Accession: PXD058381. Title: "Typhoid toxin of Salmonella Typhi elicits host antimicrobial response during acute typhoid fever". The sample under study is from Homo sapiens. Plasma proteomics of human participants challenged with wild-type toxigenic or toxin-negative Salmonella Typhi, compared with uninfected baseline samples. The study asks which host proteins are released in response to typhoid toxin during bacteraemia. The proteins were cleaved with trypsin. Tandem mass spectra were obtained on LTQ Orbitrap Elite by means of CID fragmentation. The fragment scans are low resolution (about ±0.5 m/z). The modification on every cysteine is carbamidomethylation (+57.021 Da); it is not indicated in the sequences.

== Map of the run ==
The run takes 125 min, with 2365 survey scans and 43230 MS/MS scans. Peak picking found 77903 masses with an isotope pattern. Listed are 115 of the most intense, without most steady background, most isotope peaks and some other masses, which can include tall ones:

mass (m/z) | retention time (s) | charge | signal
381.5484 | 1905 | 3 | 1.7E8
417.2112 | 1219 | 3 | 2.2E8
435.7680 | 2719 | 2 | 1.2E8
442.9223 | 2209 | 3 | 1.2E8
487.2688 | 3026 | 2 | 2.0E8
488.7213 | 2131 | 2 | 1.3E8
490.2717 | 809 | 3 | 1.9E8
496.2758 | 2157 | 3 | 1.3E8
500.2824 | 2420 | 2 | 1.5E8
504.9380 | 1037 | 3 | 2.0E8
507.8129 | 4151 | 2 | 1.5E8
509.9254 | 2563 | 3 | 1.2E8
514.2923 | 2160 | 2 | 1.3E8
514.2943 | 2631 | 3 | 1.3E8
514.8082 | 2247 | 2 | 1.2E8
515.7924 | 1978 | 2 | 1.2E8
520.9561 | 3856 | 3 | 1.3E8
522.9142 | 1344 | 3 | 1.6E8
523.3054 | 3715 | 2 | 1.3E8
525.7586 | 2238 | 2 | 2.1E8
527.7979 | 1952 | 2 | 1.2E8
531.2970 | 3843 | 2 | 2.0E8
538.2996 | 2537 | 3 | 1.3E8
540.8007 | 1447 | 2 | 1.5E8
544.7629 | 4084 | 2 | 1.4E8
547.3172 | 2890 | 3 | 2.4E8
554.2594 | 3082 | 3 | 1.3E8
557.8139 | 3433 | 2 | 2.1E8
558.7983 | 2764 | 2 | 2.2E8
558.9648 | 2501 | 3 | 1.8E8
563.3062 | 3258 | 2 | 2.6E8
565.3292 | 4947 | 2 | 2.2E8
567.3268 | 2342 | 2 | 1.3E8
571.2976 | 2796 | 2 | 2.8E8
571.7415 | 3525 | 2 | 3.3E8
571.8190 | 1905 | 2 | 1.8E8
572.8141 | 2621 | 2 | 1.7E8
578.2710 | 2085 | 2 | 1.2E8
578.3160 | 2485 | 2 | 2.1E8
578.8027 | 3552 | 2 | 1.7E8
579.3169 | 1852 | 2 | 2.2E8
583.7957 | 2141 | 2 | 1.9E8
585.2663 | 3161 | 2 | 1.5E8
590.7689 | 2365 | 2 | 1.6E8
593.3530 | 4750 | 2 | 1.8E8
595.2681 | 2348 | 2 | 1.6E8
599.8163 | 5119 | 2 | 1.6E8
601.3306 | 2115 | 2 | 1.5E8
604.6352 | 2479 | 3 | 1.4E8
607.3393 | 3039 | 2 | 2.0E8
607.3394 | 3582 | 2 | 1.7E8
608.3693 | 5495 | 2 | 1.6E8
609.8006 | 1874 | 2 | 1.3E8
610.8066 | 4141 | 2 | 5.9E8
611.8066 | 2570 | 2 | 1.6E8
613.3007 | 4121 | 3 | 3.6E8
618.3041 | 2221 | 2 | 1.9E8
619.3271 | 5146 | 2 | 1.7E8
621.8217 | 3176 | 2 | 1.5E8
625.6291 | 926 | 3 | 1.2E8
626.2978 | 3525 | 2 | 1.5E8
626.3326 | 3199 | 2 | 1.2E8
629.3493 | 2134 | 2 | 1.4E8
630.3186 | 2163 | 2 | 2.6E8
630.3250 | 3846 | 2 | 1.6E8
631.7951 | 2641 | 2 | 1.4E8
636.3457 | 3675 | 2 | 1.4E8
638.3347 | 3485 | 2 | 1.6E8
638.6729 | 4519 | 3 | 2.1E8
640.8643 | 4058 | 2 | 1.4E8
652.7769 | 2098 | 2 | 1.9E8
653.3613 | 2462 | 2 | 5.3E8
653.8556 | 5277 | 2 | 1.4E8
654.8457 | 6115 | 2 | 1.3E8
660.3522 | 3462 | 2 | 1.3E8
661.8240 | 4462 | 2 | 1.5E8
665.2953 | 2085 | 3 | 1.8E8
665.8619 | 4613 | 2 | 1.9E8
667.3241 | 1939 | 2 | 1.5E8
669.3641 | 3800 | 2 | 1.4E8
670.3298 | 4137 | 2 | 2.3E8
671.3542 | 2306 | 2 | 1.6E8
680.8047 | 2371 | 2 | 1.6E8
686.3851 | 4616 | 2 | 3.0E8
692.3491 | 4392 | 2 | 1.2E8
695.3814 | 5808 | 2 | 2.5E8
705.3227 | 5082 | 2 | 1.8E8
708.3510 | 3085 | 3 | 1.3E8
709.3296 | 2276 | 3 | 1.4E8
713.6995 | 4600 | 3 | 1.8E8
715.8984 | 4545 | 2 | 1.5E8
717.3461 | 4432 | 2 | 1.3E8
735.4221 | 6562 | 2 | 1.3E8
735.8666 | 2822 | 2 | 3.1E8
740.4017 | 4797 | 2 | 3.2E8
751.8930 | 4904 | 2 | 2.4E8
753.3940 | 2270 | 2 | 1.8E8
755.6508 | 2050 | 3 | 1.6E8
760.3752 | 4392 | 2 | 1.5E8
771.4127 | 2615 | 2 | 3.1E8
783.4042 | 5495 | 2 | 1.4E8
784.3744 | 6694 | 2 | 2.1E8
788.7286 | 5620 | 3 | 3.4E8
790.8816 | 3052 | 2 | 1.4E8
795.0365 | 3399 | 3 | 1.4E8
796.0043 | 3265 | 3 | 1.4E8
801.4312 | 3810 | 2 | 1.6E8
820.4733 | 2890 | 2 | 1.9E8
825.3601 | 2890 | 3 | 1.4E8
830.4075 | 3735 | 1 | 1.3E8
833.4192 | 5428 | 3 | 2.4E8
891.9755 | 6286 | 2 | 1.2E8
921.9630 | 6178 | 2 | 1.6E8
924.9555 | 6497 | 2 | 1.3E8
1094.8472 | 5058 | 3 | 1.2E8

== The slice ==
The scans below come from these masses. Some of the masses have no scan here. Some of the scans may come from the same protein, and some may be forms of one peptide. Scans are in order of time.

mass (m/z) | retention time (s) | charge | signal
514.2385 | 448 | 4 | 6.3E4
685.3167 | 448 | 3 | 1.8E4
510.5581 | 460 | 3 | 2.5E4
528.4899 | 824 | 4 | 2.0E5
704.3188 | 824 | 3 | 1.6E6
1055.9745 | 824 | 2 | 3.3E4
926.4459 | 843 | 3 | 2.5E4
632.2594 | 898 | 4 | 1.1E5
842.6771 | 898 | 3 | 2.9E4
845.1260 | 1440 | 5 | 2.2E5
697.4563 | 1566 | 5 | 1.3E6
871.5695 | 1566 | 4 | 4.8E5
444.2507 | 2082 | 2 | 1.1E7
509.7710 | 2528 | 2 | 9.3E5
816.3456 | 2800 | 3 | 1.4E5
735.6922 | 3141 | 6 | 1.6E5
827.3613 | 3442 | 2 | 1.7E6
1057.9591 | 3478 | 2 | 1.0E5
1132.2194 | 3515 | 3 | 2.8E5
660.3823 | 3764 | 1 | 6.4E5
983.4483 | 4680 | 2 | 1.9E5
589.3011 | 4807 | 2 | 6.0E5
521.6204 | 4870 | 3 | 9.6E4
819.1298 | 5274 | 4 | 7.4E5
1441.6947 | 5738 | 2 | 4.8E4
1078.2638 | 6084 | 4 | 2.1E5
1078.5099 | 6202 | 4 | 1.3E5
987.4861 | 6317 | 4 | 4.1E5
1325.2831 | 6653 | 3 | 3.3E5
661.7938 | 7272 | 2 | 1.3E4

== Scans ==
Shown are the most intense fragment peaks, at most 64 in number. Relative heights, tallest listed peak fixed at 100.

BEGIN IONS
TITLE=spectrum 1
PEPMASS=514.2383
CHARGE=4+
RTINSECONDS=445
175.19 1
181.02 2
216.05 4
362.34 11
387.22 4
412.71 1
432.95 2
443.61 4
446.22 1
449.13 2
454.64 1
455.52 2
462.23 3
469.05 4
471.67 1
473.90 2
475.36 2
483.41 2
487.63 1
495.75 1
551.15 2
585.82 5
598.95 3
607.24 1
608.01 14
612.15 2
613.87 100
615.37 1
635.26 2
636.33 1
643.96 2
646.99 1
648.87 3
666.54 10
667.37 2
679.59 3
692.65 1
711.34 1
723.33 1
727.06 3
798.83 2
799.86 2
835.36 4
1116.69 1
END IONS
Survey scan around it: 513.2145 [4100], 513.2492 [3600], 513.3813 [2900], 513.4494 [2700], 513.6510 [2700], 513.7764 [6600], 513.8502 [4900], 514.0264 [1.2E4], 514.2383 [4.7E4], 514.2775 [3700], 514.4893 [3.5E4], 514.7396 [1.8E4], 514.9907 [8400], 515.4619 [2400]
Likeliest peptide: SQPSQPSDHHETPPAAPDR
Match confidence: 90%
Competing matches: none found
Source protein: Neural cell adhesion molecule L1-like protein (CHL1, O00533)
Identified fragments: 613.87 is y17^3+, 362.34 is y7^2+, 666.54 is b12^2+, 387.22 is y3, 216.05 is b2

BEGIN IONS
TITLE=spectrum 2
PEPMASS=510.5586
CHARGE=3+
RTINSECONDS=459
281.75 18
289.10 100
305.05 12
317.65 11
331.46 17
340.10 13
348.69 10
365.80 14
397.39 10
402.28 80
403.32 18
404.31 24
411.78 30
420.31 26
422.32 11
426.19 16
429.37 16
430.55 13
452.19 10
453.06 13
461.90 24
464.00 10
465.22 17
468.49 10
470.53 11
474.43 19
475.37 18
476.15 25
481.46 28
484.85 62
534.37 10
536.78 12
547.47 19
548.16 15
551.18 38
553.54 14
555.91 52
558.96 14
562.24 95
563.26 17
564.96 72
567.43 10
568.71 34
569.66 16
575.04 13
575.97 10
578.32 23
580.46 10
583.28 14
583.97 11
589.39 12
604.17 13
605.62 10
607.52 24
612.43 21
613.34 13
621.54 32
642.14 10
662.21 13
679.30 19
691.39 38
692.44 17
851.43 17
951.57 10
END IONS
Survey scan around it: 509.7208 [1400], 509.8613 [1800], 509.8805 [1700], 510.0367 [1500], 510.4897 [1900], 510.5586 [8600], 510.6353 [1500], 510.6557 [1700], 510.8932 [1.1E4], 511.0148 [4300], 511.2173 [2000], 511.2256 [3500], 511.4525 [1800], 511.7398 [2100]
Likeliest peptide: KVEGDM[+15.9949]YESAN[+0.9840]NR
Match confidence: 90%
Competing matches: none found
Source protein: Histone acetyltransferase p300 (EP300, Q09472)
Identified fragments: 289.10 is y2, 562.24 is y5, 484.85 is b8^2+, 691.39 is y6, 621.54 is b11^2+, 420.31 is b7^2+, 404.31 is y3, 563.26 is y5 13C, 692.44 is y6 13C, 558.96 is y9^2+

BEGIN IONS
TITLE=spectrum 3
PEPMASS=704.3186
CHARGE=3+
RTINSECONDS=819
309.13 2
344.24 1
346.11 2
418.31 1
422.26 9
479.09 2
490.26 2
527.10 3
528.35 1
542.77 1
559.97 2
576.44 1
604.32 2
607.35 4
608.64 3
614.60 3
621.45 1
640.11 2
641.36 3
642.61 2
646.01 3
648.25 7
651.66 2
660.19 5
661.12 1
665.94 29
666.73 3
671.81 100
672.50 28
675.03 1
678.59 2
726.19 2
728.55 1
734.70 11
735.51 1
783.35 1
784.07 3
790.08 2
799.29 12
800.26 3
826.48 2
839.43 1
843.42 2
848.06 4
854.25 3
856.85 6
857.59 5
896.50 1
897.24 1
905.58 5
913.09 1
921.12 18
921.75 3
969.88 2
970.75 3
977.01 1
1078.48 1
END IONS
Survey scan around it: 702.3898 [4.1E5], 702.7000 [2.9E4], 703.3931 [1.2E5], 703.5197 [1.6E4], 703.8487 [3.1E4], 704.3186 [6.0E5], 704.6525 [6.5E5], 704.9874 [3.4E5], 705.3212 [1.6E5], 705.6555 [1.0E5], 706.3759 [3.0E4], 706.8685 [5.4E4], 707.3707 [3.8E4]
Likeliest peptide: ATEDEGS[+79.9663]EQKIPEATNRR
Match confidence: 95%
Competing matches: none found
Source protein: Antithrombin-III (SERPINC1, P01008)
Identified fragments: 671.81 is prec-H3PO4^3+, 921.12 is y16-H3PO4^2+, 799.29 is y14-H3PO4^2+, 734.70 is b14-H3PO4^2+ or y13-H3PO4^2+, 422.26 is y7^2+, 905.58 is y15^2+, 848.06 is y14^2+, 969.88 is y16^2+, 843.42 is y7, 826.48 is y7-NH3

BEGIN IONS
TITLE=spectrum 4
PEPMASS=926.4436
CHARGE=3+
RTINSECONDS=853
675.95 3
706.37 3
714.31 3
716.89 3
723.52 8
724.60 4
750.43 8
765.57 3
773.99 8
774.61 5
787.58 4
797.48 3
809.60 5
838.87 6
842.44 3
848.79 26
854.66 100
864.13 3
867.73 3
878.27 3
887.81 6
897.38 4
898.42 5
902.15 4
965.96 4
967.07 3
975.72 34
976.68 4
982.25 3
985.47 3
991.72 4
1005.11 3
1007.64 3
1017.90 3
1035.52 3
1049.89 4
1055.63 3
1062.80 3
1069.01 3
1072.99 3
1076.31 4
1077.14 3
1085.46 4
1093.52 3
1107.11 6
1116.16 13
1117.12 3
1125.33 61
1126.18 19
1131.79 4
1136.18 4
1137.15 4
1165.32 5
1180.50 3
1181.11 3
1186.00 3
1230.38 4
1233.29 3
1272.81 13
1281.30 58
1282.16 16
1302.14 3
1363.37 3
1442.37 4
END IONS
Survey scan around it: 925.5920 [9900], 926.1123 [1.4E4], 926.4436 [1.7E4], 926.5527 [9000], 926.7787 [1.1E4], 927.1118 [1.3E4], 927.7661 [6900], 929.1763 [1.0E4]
Likeliest peptide: SQPSQPSDHHETPPAAPDRNPQNIR at M+1
Match confidence: 70%
Competing matches: none found
Source protein: Neural cell adhesion molecule L1-like protein (CHL1, O00533), if the peptide is right
Identified fragments: 854.66 is y23^3+, 1125.33 is y20^2+, 1281.30 is y23^2+, 975.72 is y17^2+, 848.79 is y23-H2O^3+ or y23-NH3^3+, 1116.16 is y20-H2O^2+, 773.99 is y14^2+, 723.52 is y13^2+, 1230.38 is b11

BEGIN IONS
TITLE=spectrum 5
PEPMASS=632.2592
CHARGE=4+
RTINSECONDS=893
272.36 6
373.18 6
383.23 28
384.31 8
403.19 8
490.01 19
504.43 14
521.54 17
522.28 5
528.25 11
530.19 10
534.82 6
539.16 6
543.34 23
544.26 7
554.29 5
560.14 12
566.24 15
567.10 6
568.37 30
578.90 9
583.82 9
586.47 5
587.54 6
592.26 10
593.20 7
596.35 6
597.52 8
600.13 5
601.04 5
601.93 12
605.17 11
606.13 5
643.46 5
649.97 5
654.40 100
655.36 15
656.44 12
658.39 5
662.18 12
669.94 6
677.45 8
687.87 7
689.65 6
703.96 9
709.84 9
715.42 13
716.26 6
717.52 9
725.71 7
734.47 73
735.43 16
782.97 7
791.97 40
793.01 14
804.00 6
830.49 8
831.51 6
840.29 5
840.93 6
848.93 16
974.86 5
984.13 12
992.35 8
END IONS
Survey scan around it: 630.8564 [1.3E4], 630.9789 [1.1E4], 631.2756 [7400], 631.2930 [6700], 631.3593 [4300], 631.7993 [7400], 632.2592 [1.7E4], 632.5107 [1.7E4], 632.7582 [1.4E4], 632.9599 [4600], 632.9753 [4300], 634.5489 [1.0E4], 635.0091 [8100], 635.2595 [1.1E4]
Likeliest peptide: RLLCN[+0.9840]GDNDCGDQSDEANCRR
Match confidence: 95%
Competing matches: none found
Source protein: Complement component C8 beta chain (C8B, P07358)
Identified fragments: 654.40 is y11^2+, 734.47 is y12^2+, 791.97 is y13^2+, 568.37 is y9^2+, 383.23 is b3, 543.34 is b4, 490.01 is y12^3+, 848.93 is y14^2+, 504.43 is y8^2+, 715.42 is b6, 662.18 is y17^3+, 605.17 is y4, 530.19 is b9^2+, 992.35 is y17^2+, 384.31 is b3 13C, 830.49 is b7, 544.26 is b4 13C, 716.26 is b6 13C, 804.00 is b14^2+, 606.13 is y4 13C

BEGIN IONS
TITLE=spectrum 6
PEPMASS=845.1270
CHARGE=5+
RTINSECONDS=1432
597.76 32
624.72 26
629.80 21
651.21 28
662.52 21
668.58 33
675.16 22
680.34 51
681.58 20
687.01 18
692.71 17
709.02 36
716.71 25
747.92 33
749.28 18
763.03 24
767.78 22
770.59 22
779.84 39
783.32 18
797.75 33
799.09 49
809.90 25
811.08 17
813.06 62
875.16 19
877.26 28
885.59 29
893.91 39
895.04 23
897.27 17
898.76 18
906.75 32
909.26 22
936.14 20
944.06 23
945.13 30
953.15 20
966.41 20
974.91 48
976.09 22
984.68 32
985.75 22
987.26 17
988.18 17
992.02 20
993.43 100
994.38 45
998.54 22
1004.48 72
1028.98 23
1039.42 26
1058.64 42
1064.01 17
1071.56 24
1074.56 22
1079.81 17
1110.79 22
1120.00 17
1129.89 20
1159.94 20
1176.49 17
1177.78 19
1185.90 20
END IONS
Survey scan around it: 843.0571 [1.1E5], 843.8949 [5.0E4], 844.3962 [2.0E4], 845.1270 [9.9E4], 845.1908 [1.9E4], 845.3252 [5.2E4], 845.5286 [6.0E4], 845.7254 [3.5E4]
Likeliest peptide: TLDHDRCDQHTDCYSCTANTNDCHWCNDHCVPR at M+1
Match confidence: 60%
Competing matches: TLDHDRCDQHTDCYSCTAN[+0.9840]TNDCHWCNDHCVPR (15%); TLDHDRCDQHTDCYSCTANTNDCHWCN[+0.9840]DHCVPR (5%)
Source protein: Attractin (ATRN, O75882), if the peptide is right
Identified fragments, assuming the first: 747.92 is b12^2+, 1039.42 is y8-H2O, 953.15 is b15^2+, 783.32 is y6, 897.27 is y7

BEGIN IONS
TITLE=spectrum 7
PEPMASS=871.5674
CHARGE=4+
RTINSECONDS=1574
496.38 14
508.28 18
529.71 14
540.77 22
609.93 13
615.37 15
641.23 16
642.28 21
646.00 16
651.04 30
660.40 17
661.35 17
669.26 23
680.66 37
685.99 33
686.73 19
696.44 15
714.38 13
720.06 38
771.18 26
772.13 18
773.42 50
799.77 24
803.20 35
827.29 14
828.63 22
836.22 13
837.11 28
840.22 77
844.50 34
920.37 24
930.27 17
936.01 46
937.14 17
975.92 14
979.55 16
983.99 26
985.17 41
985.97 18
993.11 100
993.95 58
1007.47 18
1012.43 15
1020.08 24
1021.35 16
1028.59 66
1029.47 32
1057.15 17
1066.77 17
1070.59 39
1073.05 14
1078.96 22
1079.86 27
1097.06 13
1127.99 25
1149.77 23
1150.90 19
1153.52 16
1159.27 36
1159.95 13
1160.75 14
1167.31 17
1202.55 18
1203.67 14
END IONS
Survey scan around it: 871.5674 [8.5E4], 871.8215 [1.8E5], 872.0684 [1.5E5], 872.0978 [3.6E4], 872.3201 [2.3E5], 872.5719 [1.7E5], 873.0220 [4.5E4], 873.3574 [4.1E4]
Likeliest peptide: CDQHTDCYSCTANTNDCHWCNDHCVPR
Match confidence: 90%
Competing matches: none found
Source protein: Attractin (ATRN, O75882)
Identified fragments: 993.11 is y15^2+, 1028.59 is y16^2+, 936.01 is y14^2+, 985.17 is b23^3+, 720.06 is y17^3+, 1159.27 is y18^2+, 685.99 is y16^3+, 1078.96 is y17^2+, 540.77 is b8^2+, 642.28 is b5, 1202.55 is y19^2+, 1167.31 is b9

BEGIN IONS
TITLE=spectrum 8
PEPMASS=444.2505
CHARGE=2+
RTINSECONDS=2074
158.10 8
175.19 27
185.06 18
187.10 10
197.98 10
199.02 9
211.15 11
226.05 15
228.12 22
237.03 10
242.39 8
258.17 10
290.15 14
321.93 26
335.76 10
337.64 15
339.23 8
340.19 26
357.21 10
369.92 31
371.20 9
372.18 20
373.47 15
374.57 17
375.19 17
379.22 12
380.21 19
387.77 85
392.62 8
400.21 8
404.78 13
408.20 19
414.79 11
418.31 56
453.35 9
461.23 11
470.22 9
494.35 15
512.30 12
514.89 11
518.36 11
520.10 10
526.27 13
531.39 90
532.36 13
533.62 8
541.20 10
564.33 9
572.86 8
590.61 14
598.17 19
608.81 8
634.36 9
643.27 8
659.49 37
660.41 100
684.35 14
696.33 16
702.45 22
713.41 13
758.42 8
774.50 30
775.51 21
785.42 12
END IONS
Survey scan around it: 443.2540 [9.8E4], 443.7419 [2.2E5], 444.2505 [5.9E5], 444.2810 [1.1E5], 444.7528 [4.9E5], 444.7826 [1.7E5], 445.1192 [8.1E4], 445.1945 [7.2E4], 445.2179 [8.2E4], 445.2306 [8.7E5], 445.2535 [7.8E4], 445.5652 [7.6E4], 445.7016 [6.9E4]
Likeliest peptide: LNEIKDR
Match confidence: 99%
Competing matches: none found
Source protein: Complement component C8 beta chain (C8B, P07358)
Identified fragments: 660.41 is y5, 531.39 is y4, 387.77 is y6^2+, 418.31 is y3, 774.50 is y6, 175.19 is y1, 340.19 is b3-NH3, 228.12 is b2, 290.15 is y2, 532.36 is y4 13C, 713.41 is b6, 211.15 is b2-NH3, 357.21 is b3, 470.22 is b4, 339.23 is b3-H2O, 158.10 is y1-NH3, 400.21 is y3-H2O

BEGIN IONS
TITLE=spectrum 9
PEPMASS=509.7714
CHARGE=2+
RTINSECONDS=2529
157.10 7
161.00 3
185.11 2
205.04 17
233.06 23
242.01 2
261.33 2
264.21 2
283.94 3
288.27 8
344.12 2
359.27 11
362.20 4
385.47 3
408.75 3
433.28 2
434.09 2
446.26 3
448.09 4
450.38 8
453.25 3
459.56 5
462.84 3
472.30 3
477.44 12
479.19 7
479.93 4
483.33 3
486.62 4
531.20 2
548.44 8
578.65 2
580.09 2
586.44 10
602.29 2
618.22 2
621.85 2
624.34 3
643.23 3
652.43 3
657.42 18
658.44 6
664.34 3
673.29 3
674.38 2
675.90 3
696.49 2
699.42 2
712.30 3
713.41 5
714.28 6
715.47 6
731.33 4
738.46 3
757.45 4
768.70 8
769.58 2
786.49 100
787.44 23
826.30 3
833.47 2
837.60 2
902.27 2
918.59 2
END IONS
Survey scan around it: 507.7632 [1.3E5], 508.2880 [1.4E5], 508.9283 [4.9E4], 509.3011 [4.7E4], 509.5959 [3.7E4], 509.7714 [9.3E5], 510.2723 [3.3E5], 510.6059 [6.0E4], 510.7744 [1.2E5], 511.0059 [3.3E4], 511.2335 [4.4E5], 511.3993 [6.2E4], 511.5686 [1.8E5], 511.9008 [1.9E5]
Likeliest peptide: TMEANLALR
Match confidence: 99%
Competing matches: none found
Source protein: Complement C2 (C2, P06681)
Identified fragments: 786.49 is y7, 233.06 is b2, 787.44 is y7 13C, 657.42 is y6, 205.04 is a2, 359.27 is y3, 586.44 is y5, 450.38 is y8-H2O^2+, 288.27 is y2, 157.10 is y1-H2O, 658.44 is y6 13C, 714.28 is b7-NH3, 713.41 is b7-H2O, 731.33 is b7, 362.20 is b3, 472.30 is y4, 643.23 is b6-NH3, 344.12 is b3-H2O, 433.28 is b4

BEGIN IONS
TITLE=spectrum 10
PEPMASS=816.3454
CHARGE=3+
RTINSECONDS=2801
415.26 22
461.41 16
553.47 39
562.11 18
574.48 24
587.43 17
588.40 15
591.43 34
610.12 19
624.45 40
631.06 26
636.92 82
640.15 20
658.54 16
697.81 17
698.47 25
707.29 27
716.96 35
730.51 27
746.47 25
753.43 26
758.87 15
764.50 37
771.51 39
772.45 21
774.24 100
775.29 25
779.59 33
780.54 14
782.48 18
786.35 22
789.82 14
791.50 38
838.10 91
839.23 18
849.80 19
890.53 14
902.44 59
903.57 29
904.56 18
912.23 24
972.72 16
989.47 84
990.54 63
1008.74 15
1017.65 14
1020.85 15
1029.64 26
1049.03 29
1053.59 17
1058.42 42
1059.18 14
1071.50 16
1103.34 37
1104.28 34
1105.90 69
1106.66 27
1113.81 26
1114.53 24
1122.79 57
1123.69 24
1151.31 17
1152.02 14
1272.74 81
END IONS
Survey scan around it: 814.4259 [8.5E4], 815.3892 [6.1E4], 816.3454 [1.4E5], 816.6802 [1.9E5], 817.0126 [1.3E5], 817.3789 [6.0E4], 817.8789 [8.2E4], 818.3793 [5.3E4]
Likeliest peptide: ELFYKADGESCSASMM[+15.9949]YQEGK
Match confidence: 95%
Competing matches: none found
Source protein: Antithrombin-III (SERPINC1, P01008)
Identified fragments: 989.47 is y8, 990.54 is y8 13C, 902.44 is y7, 1122.79 is b19^2+, 1058.42 is b18^2+, 624.45 is y5, 553.47 is b4, 771.51 is y6, 1103.34 is y19^2+, 903.57 is y7 13C, 1113.81 is b19-H2O^2+, 1029.64 is y18^2+, 753.43 is y6-H2O or y13-H2O^2+, 574.48 is y10^2+, 772.45 is y6 13C, 562.11 is b10-H2O^2+, 1151.31 is b20^2+, 697.81 is y12^2+, 1053.59 is b9, 461.41 is y4

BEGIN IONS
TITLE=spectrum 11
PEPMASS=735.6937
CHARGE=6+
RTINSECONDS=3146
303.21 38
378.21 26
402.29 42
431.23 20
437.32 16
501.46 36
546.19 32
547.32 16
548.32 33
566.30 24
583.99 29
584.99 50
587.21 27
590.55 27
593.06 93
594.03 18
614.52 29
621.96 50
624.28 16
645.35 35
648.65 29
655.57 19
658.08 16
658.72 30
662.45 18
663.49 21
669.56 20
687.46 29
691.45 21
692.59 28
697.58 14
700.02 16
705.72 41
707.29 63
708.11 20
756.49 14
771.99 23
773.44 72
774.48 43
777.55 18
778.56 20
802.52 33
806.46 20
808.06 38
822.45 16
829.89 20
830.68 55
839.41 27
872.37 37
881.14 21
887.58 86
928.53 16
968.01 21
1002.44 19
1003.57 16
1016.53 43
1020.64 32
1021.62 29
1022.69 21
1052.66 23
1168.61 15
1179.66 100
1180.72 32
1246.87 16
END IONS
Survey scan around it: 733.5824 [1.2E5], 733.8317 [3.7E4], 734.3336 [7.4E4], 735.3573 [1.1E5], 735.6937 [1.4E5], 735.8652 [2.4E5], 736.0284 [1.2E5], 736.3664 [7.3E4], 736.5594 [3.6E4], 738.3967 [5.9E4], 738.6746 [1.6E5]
Likeliest peptide: no confident match

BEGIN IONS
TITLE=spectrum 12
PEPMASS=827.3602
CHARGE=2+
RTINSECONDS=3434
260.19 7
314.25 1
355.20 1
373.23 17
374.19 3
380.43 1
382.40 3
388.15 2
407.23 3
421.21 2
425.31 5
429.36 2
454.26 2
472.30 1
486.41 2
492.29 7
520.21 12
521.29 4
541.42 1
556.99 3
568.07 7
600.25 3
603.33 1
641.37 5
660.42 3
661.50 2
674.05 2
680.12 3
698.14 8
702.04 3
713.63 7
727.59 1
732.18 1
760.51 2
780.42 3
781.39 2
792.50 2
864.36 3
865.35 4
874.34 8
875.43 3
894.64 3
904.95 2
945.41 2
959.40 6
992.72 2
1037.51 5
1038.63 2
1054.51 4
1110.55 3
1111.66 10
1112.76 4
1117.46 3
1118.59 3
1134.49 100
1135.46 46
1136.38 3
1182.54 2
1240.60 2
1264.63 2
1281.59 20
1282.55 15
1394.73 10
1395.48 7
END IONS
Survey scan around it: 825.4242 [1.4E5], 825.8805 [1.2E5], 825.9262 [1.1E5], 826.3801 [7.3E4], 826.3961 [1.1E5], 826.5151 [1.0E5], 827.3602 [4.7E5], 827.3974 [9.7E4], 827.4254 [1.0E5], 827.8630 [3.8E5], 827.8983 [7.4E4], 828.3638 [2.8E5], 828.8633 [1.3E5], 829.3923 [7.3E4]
Likeliest peptide: CVLFPYGGCQGNGN[-17.0265]K
Match confidence: 35%
Competing matches: CVLFPYGGCQGN[-17.0265]GNK (35%)
Source protein: Protein AMBP (AMBP, P02760), if the peptide is right
Identified fragments, assuming the first: 1134.49 is y11, 1135.46 is y11 13C, 1281.59 is y12, 373.23 is b3, 1282.55 is y12 13C, 520.21 is b4, 1394.73 is y13, 874.34 is y9, 698.14 is y13^2+, 492.29 is a4, 260.19 is b2, 568.07 is y11^2+, 1037.51 is y10, 641.37 is y12^2+, 1054.51 is b9, 521.29 is b4 13C, 600.25 is y6, 374.19 is b3 13C, 780.42 is b6, 894.64 is b8, 875.43 is y9 13C, 1117.46 is y11-NH3, 454.26 is y5-H2O, 1182.54 is b10, 1038.63 is y10 13C, 472.30 is y5

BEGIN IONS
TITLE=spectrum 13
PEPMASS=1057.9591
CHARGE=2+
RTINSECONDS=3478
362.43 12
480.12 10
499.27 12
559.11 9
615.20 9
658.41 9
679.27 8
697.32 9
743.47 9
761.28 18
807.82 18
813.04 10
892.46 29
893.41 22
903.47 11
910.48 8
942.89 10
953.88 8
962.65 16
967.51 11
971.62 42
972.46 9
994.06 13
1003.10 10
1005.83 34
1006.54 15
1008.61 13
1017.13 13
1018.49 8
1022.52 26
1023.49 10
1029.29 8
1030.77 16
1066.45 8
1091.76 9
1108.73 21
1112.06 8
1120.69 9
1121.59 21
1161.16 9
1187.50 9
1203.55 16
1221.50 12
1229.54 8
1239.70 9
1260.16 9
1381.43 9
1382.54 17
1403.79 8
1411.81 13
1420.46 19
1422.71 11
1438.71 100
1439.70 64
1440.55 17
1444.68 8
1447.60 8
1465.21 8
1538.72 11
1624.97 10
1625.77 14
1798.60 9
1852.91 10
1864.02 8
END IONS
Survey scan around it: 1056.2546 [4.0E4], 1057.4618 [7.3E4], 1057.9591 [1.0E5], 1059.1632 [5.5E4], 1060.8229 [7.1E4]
Likeliest peptide: GN[+0.9840]GPYSVGCTDLMFDHTNK at M+1
Match confidence: 70%
Competing matches: GNGPYSVGCTDLMFDHTNK at M+2 (15%)
Source protein: Platelet-activating factor acetylhydrolase (PLA2G7, Q13093)
Identified fragments, assuming the first: 1438.71 is y12, 1439.70 is y12 13C, 971.62 is y17^2+, 1005.83 is y8, 892.46 is y7, 761.28 is y6, 1203.55 is y10-H2O, 499.27 is y4, 362.43 is y3, 1221.50 is y10, 942.89 is y16^2+, 813.04 is y14^2+, 1624.97 is y14, 1381.43 is y11, 743.47 is y6-H2O, 559.11 is b6-H2O, 1120.69 is y9, 658.41 is b7-H2O, 1029.29 is y18^2+

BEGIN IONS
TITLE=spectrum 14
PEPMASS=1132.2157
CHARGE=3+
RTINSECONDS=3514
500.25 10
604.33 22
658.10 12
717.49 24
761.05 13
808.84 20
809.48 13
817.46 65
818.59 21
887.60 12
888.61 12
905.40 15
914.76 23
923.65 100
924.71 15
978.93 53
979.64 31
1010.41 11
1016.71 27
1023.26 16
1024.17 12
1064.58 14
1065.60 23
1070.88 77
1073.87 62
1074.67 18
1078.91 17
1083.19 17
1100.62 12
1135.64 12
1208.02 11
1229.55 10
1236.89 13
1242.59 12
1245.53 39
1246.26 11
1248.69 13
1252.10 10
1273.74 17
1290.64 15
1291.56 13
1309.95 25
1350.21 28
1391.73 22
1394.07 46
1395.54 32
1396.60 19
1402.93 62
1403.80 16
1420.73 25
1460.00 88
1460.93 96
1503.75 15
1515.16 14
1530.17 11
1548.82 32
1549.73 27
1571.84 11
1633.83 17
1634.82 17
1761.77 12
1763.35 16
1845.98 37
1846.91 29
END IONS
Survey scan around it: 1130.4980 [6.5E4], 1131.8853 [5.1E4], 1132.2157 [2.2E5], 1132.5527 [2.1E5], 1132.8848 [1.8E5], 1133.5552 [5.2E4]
Likeliest peptide: IAYKNWETEITAQ[+0.9840]PDGGKTENCAVLSGAANGK
Match confidence: 85%
Competing matches: IAYKNWETEITAQPDGGKTENCAVLSGAANGK at M+1 (5%)
Source protein: Tetranectin (CLEC3B, P05452)
Identified fragments, assuming the first: 923.65 is y19^2+, 1070.88 is y30^3+, 817.46 is y17^2+, 1402.93 is y27^2+, 1073.87 is y22^2+, 1245.53 is y25^2+, 1845.98 is y19, 1846.91 is y19 13C, 1016.71 is y29^3+, 1420.73 is b12, 717.49 is y8, 1391.73 is y14, 604.33 is y7, 1633.83 is y17, 1634.82 is y17 13C, 1503.75 is b28^2+, 1290.64 is y13, 905.40 is b7, 1248.69 is b10, 1291.56 is y13 13C, 1135.64 is b9, 887.60 is y10, 1761.77 is b15, 500.25 is y6-NH3

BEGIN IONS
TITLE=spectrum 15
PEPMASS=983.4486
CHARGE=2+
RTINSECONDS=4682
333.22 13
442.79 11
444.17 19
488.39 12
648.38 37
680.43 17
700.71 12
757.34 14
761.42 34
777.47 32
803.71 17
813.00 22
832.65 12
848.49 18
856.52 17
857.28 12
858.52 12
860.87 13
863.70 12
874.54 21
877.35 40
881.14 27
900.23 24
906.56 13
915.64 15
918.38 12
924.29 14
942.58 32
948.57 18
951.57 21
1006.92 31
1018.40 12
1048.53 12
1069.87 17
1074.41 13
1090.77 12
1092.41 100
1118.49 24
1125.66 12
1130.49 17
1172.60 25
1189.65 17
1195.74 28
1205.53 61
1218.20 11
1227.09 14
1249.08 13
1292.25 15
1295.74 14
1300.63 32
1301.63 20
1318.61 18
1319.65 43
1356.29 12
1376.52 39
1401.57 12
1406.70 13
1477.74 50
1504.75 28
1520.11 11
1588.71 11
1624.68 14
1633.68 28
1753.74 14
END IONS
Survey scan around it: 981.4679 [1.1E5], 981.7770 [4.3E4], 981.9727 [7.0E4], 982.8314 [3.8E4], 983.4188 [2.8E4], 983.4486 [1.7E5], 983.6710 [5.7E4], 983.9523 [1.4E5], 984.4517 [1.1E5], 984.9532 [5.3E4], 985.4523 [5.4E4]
Likeliest peptide: VLEM[+15.9949]TGNIDEAEWEWK
Match confidence: 99%
Competing matches: none found
Source protein: Cholinesterase (BCHE, P06276)
Identified fragments: 1092.41 is y8, 1205.53 is y9, 1477.74 is y12, 1319.65 is y10, 877.35 is y14^2+, 1376.52 is y11, 648.38 is y4, 761.42 is b7, 777.47 is y5, 1300.63 is b12-H2O, 1504.75 is b13, 1633.68 is b14, 1172.60 is b11-NH3, 1118.49 is b10, 813.00 is y13^2+, 874.54 is b8, 1318.61 is b12, 848.49 is y6, 856.52 is b8-H2O, 1189.65 is b11, 1624.68 is y13, 1753.74 is y14, 333.22 is y2

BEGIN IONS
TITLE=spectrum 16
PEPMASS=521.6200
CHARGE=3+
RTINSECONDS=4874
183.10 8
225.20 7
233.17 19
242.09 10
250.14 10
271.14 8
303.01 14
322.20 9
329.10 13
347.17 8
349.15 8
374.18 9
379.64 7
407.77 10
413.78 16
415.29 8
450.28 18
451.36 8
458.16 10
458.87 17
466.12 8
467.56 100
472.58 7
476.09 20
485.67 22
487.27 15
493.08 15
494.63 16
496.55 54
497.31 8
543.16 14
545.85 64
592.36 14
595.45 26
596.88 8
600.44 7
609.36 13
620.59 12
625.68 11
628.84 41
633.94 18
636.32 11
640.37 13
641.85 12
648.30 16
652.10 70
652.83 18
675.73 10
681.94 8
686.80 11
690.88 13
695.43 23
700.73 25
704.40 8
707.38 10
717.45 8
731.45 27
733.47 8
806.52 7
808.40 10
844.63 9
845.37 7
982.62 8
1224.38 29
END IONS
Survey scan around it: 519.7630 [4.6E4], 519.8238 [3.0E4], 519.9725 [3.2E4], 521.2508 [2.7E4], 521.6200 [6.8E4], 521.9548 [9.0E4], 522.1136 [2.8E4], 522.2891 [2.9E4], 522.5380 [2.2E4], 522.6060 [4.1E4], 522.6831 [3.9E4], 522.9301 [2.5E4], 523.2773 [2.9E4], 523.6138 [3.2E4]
Likeliest peptide: YPLVVFSHGLGAFR
Match confidence: 99%
Competing matches: none found
Source protein: Platelet-activating factor acetylhydrolase (PLA2G7, Q13093)
Identified fragments: 467.56 is y13^3+, 652.10 is y12^2+, 545.85 is y10^2+, 496.55 is y9^2+, 595.45 is y11^2+, 700.73 is y13^2+, 233.17 is a2, 450.28 is y4, 322.20 is y2, 374.18 is b3, 844.63 is y8, 379.64 is y7^2+, 472.58 is b8^2+, 806.52 is b7

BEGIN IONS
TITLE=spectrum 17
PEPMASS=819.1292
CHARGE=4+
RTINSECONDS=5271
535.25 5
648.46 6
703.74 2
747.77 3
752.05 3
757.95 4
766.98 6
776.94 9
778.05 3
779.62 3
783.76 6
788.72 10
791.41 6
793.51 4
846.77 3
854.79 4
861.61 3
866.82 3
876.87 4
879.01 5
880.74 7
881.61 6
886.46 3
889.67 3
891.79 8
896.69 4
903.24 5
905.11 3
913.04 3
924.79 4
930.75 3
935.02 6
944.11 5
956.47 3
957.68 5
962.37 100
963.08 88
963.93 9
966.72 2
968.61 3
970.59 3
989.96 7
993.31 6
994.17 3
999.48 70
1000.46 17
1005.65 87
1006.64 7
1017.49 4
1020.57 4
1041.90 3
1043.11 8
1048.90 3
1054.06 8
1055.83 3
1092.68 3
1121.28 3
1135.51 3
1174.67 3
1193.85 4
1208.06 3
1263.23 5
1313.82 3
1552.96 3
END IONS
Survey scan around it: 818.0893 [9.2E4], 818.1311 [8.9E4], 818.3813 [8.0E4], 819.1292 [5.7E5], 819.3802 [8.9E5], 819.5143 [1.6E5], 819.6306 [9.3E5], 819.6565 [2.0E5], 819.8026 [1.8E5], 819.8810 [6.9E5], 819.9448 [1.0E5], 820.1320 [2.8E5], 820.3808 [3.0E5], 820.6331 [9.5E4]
Likeliest peptide: RTEPVALEHERCAAAGSSSSGSAAAALDADCR
Match confidence: 70%
Competing matches: none found
Source protein: Lysophosphatidylserine lipase ABHD12 (ABHD12, Q8N2K0), if the peptide is right
Identified fragments: 962.37 is y9, 963.08 is y29^3+, 1005.65 is b19^2+, 1263.23 is b26^2+, 1048.90 is b20^2+

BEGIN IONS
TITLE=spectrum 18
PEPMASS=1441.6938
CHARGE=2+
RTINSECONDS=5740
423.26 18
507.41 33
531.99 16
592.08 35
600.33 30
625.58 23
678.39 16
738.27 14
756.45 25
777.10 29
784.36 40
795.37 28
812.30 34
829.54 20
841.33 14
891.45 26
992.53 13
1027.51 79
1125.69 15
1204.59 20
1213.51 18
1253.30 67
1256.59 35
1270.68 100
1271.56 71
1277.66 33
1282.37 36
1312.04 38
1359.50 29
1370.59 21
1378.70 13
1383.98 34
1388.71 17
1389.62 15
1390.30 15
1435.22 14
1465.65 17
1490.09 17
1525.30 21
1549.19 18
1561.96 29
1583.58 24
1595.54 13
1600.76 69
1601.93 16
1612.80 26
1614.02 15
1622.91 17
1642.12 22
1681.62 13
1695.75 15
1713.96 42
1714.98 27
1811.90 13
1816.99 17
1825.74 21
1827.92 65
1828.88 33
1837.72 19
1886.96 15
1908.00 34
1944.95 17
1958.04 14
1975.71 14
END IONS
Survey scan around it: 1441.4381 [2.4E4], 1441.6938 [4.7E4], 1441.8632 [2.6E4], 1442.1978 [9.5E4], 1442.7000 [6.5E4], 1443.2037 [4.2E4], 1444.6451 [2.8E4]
Likeliest peptide: NQECIALPENICGIGWHLVGNSCLK
Match confidence: 99%
Competing matches: none found
Source protein: Attractin (ATRN, O75882)
Identified fragments: 1270.68 is y11, 1027.51 is y9, 1271.56 is y11 13C, 1600.76 is y14, 1827.92 is y16, 1713.96 is y15, 1312.04 is b23^2+ or y23-H2O^2+, 1282.37 is b11, 1256.59 is y22^2+, 812.30 is b7-NH3, 1383.98 is y12, 507.41 is y4, 1828.88 is y16 13C, 1714.98 is y15 13C, 1612.80 is b14, 829.54 is b7, 1837.72 is b16-H2O, 1213.51 is y10, 1601.93 is y14 13C, 531.99 is b4, 678.39 is y6

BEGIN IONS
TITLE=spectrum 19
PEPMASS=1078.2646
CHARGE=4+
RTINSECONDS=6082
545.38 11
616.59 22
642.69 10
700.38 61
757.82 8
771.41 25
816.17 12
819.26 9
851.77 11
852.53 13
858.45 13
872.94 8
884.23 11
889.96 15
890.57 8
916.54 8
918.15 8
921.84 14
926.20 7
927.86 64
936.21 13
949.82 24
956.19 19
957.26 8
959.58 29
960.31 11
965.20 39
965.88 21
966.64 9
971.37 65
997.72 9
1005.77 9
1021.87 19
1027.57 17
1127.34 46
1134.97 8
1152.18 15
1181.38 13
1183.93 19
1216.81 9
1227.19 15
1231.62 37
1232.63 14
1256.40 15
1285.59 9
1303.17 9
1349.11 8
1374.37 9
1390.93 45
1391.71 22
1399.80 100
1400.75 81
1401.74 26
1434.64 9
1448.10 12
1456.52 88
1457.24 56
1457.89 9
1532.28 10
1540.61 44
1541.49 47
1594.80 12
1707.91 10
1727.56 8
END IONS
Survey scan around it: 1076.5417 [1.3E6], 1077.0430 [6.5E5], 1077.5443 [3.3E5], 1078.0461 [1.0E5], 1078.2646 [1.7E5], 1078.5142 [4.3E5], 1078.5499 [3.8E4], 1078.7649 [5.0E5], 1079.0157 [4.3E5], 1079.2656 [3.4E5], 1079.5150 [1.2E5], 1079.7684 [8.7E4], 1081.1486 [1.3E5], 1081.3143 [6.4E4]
Likeliest peptide: YRLHDNQNGWSGDSAPVELILSDETLPAPEFSPEPESGR
Match confidence: 90%
Competing matches: none found
Source protein: Alpha-1B-glycoprotein (A1BG, P04217)
Identified fragments: 1399.80 is y13 or b25^2+, 1456.52 is b26^2+, 971.37 is b26^3+, 700.38 is y13^2+, 1127.34 is b20^2+, 1390.93 is b25-H2O^2+, 1540.61 is b28^2+, 1231.62 is y11, 771.41 is y7, 949.82 is b17^2+, 616.59 is y11^2+, 1183.93 is b21^2+, 1027.57 is b28^3+, 1227.19 is b22^2+, 1232.63 is y11 13C, 858.45 is y8, 816.17 is b14^2+, 851.77 is b15^2+, 545.38 is y5, 1285.59 is y12-NH3, 1349.11 is b24^2+

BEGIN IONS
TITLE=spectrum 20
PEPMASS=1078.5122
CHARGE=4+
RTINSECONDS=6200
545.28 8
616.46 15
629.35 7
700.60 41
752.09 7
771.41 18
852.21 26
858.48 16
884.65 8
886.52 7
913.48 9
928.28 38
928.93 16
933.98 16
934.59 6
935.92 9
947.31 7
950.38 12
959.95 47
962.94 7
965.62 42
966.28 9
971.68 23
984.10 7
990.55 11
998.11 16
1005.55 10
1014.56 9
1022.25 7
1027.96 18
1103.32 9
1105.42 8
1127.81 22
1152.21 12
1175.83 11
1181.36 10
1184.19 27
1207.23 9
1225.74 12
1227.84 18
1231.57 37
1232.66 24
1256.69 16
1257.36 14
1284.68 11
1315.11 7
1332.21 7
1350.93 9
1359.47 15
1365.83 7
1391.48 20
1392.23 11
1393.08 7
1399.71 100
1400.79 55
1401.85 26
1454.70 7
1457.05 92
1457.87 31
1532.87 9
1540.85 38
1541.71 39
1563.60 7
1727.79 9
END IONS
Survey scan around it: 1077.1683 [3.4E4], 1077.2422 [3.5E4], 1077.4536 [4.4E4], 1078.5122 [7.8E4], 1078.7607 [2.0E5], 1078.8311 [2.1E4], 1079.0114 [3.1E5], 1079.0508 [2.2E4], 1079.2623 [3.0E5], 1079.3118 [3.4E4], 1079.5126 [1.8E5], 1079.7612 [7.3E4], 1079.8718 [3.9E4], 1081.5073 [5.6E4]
Relative to scan 19, this peptide measures about 0.99 Da heavier. Shared peaks include that scan's b26^3+, b28^2+, y5, y7, y8, y11, y11^2+ and y13^2+.
Likeliest peptide: YRLHDNQN[+0.9840]GWSGDSAPVELILSDETLPAPEFSPEPESGR
Match confidence: 65%
Competing matches: YRLHDN[+0.9840]QNGWSGDSAPVELILSDETLPAPEFSPEPESGR (15%); YRLHDNQ[+0.9840]NGWSGDSAPVELILSDETLPAPEFSPEPESGR (5%)
Source protein: Alpha-1B-glycoprotein (A1BG, P04217)
Identified fragments, assuming the first: 1399.71 is y13, 1457.05 is b26^2+, 1400.79 is y13 13C, 700.60 is y13^2+, 1540.85 is b28^2+, 1231.57 is y11, 1184.19 is b21^2+, 852.21 is b15^2+, 1232.66 is y11 13C, 971.68 is b26^3+, 1127.81 is b20^2+, 771.41 is y7, 1227.84 is b22^2+, 858.48 is y8, 1256.69 is y23^2+ or b34^3+, 933.98 is b25^3+, 616.46 is y11^2+, 950.38 is b17^2+, 1152.21 is b31^3+, 1284.68 is y12-H2O, 1005.55 is y9, 1207.23 is y22^2+, 1014.56 is b18^2+ or a8, 1727.79 is b31^2+, 545.28 is y5, 752.09 is b20^3+

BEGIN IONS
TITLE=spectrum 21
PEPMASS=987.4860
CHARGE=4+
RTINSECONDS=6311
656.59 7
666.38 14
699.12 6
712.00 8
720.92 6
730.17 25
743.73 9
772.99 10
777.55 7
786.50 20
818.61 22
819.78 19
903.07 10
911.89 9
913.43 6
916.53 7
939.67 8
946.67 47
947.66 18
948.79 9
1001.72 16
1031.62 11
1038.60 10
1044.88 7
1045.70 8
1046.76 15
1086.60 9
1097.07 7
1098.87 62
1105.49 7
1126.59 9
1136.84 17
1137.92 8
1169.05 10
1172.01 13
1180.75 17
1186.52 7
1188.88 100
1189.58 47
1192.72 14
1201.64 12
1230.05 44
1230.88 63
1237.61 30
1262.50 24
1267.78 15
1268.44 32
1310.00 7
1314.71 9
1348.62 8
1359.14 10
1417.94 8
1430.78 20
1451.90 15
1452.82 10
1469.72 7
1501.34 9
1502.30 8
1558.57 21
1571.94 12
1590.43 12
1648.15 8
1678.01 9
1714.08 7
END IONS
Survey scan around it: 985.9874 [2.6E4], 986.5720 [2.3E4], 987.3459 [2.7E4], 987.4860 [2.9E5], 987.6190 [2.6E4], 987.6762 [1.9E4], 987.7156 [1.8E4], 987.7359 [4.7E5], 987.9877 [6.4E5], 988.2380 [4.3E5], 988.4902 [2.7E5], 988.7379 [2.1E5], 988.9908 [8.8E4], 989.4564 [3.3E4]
Likeliest peptide: GGASEHITTLAYQELPTADLM[+15.9949]QEWGDAVQYNPAIIK
Match confidence: 90%
Competing matches: none found
Source protein: Complement component C8 beta chain (C8B, P07358)
Identified fragments: 1188.88 is y21^2+, 946.67 is y8, 730.17 is b14^2+, 818.61 is y7, 786.50 is b15^2+, 1430.78 is a14, 947.66 is y8 13C, 1451.90 is b27^2+, 1571.94 is b15, 1201.64 is b12, 1038.60 is b11, 1501.34 is b28^2+, 1045.70 is y9, 1648.15 is y29^2+, 1310.00 is y23^2+

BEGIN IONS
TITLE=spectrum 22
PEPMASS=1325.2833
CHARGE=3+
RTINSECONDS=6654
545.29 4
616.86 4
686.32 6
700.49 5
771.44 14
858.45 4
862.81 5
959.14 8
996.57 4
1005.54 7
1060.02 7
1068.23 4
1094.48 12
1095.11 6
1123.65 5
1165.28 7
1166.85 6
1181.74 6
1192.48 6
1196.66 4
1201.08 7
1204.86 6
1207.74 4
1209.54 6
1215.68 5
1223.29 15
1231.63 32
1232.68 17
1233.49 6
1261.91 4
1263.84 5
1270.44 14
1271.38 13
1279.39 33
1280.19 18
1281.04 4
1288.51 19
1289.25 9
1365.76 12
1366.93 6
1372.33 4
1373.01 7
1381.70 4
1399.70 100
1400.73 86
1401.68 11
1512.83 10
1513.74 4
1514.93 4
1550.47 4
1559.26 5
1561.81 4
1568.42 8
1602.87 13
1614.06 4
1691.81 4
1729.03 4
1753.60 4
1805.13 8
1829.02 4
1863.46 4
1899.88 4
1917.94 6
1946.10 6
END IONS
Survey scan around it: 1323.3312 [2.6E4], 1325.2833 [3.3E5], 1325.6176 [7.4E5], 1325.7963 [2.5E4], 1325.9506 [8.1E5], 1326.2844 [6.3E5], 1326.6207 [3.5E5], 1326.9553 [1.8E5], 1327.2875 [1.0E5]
Likeliest peptide: LHDN[-17.0265]QNGWSGDSAPVELILSDETLPAPEFSPEPESGR
Match confidence: 15%
Competing matches: LHDNQN[-17.0265]GWSGDSAPVELILSDETLPAPEFSPEPESGR (15%); LHDNQ[-17.0265]NGWSGDSAPVELILSDETLPAPEFSPEPESGR (5%)
Source protein: Alpha-1B-glycoprotein (A1BG, P04217), if the peptide is right
Identified fragments, assuming the first: 1399.70 is y13, 1400.73 is y13 13C, 1279.39 is b24-H2O^2+, 1231.63 is y11, 1288.51 is b24^2+, 1232.68 is y11 13C, 771.44 is y7, 1365.76 is b13, 1512.83 is y14, 1805.13 is y34^2+, 959.14 is b18^2+, 1005.54 is y9, 1366.93 is b13 13C, 700.49 is y13^2+, 1372.33 is b26^2+, 1561.81 is b15, 545.29 is y5, 858.45 is y8, 1899.88 is b18-NH3, 1381.70 is y13-H2O

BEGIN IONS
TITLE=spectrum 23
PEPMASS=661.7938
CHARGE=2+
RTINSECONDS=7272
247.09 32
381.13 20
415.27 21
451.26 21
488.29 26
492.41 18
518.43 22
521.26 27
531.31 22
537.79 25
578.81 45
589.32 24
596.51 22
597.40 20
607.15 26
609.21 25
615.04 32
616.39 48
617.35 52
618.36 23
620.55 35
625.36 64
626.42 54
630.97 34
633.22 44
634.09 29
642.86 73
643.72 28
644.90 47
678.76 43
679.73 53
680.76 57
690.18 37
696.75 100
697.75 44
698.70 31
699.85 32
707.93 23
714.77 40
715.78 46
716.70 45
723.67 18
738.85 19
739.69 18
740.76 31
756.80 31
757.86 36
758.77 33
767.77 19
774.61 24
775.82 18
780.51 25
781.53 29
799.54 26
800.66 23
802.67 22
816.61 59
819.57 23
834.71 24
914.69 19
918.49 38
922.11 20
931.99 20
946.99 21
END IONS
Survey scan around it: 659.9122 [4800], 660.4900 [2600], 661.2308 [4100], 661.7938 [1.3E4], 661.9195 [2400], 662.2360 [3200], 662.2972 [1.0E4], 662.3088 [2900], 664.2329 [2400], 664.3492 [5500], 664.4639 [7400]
Likeliest peptide: ESYYFDLTDGL
Match confidence: 45%
Competing matches: none found
Source protein: Kininogen-1 (KNG1, P01042), if the peptide is right
Identified fragments: 633.22 is y6, 918.49 is b7, 690.18 is b5, 780.51 is y7, 518.43 is y5

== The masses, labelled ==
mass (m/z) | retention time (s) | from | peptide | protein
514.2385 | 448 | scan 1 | SQPSQPSDHHETPPAAPDR | CHL1
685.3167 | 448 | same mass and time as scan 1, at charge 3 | SQPSQPSDHHETPPAAPDR | CHL1
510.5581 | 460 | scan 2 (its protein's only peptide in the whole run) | KVEGDM[+15.9949]YESAN[+0.9840]NR | EP300 (rests on one peptide)
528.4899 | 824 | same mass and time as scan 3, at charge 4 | ATEDEGS[+79.9663]EQKIPEATNRR | SERPINC1
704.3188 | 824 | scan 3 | ATEDEGS[+79.9663]EQKIPEATNRR | SERPINC1
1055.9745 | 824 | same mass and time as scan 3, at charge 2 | ATEDEGS[+79.9663]EQKIPEATNRR | SERPINC1
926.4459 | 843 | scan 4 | SQPSQPSDHHETPPAAPDRNPQNIR at M+1 (uncertain) | CHL1, if the peptide is right
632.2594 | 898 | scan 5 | RLLCN[+0.9840]GDNDCGDQSDEANCRR | C8B
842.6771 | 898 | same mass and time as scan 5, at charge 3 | RLLCN[+0.9840]GDNDCGDQSDEANCRR | C8B
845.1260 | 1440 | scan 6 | TLDHDRCDQHTDCYSCTANTNDCHWCNDHCVPR at M+1 (uncertain) | ATRN, if the peptide is right
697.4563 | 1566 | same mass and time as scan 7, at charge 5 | CDQHTDCYSCTANTNDCHWCNDHCVPR | ATRN
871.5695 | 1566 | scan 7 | CDQHTDCYSCTANTNDCHWCNDHCVPR | ATRN
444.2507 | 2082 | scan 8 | LNEIKDR | C8B
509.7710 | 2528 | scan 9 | TMEANLALR | C2
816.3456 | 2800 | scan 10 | ELFYKADGESCSASMM[+15.9949]YQEGK | SERPINC1
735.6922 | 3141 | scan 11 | no label | -
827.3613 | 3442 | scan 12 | CVLFPYGGCQGNGN[-17.0265]K (only a guess) | AMBP, if the peptide is right
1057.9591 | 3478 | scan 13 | GN[+0.9840]GPYSVGCTDLMFDHTNK at M+1 (uncertain) | PLA2G7
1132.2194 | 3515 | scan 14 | IAYKNWETEITAQ[+0.9840]PDGGKTENCAVLSGAANGK | CLEC3B
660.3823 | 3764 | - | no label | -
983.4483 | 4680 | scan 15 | VLEM[+15.9949]TGNIDEAEWEWK | BCHE
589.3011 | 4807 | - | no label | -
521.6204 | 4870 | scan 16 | YPLVVFSHGLGAFR | PLA2G7
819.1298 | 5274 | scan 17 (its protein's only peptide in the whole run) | RTEPVALEHERCAAAGSSSSGSAAAALDADCR (uncertain) | ABHD12, if the peptide is right (rests on one peptide)
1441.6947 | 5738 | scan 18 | NQECIALPENICGIGWHLVGNSCLK | ATRN
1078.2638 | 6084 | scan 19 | YRLHDNQNGWSGDSAPVELILSDETLPAPEFSPEPESGR | A1BG
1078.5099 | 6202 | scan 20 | YRLHDNQN[+0.9840]GWSGDSAPVELILSDETLPAPEFSPEPESGR (site uncertain) | A1BG
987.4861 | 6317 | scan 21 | GGASEHITTLAYQELPTADLM[+15.9949]QEWGDAVQYNPAIIK | C8B
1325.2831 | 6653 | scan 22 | LHDN[-17.0265]QNGWSGDSAPVELILSDETLPAPEFSPEPESGR (only a guess) | A1BG, if the peptide is right
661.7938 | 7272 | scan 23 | ESYYFDLTDGL (only a guess) | KNG1, if the peptide is right

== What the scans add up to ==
- Scans 3 and 10: 2 peptides of Antithrombin-III (SERPINC1, P01008). These scans cover residues 62-79 and 269-289 of its 464 residues.
- Scans 5, 8 and 21: 3 peptides of Complement component C8 beta chain (C8B, P07358). These scans cover residues 137-157, 407-413 and 429-464 of its 591 residues.
- Scans 7 and 18: 2 peptides of Attractin (ATRN, O75882). These scans cover residues 704-730 and 777-801 of its 1429 residues. Scan 6 may belong here too.
- Scans 13 and 16: 2 peptides of Platelet-activating factor acetylhydrolase (PLA2G7, Q13093). These scans cover residues 59-77 and 144-157 of its 441 residues.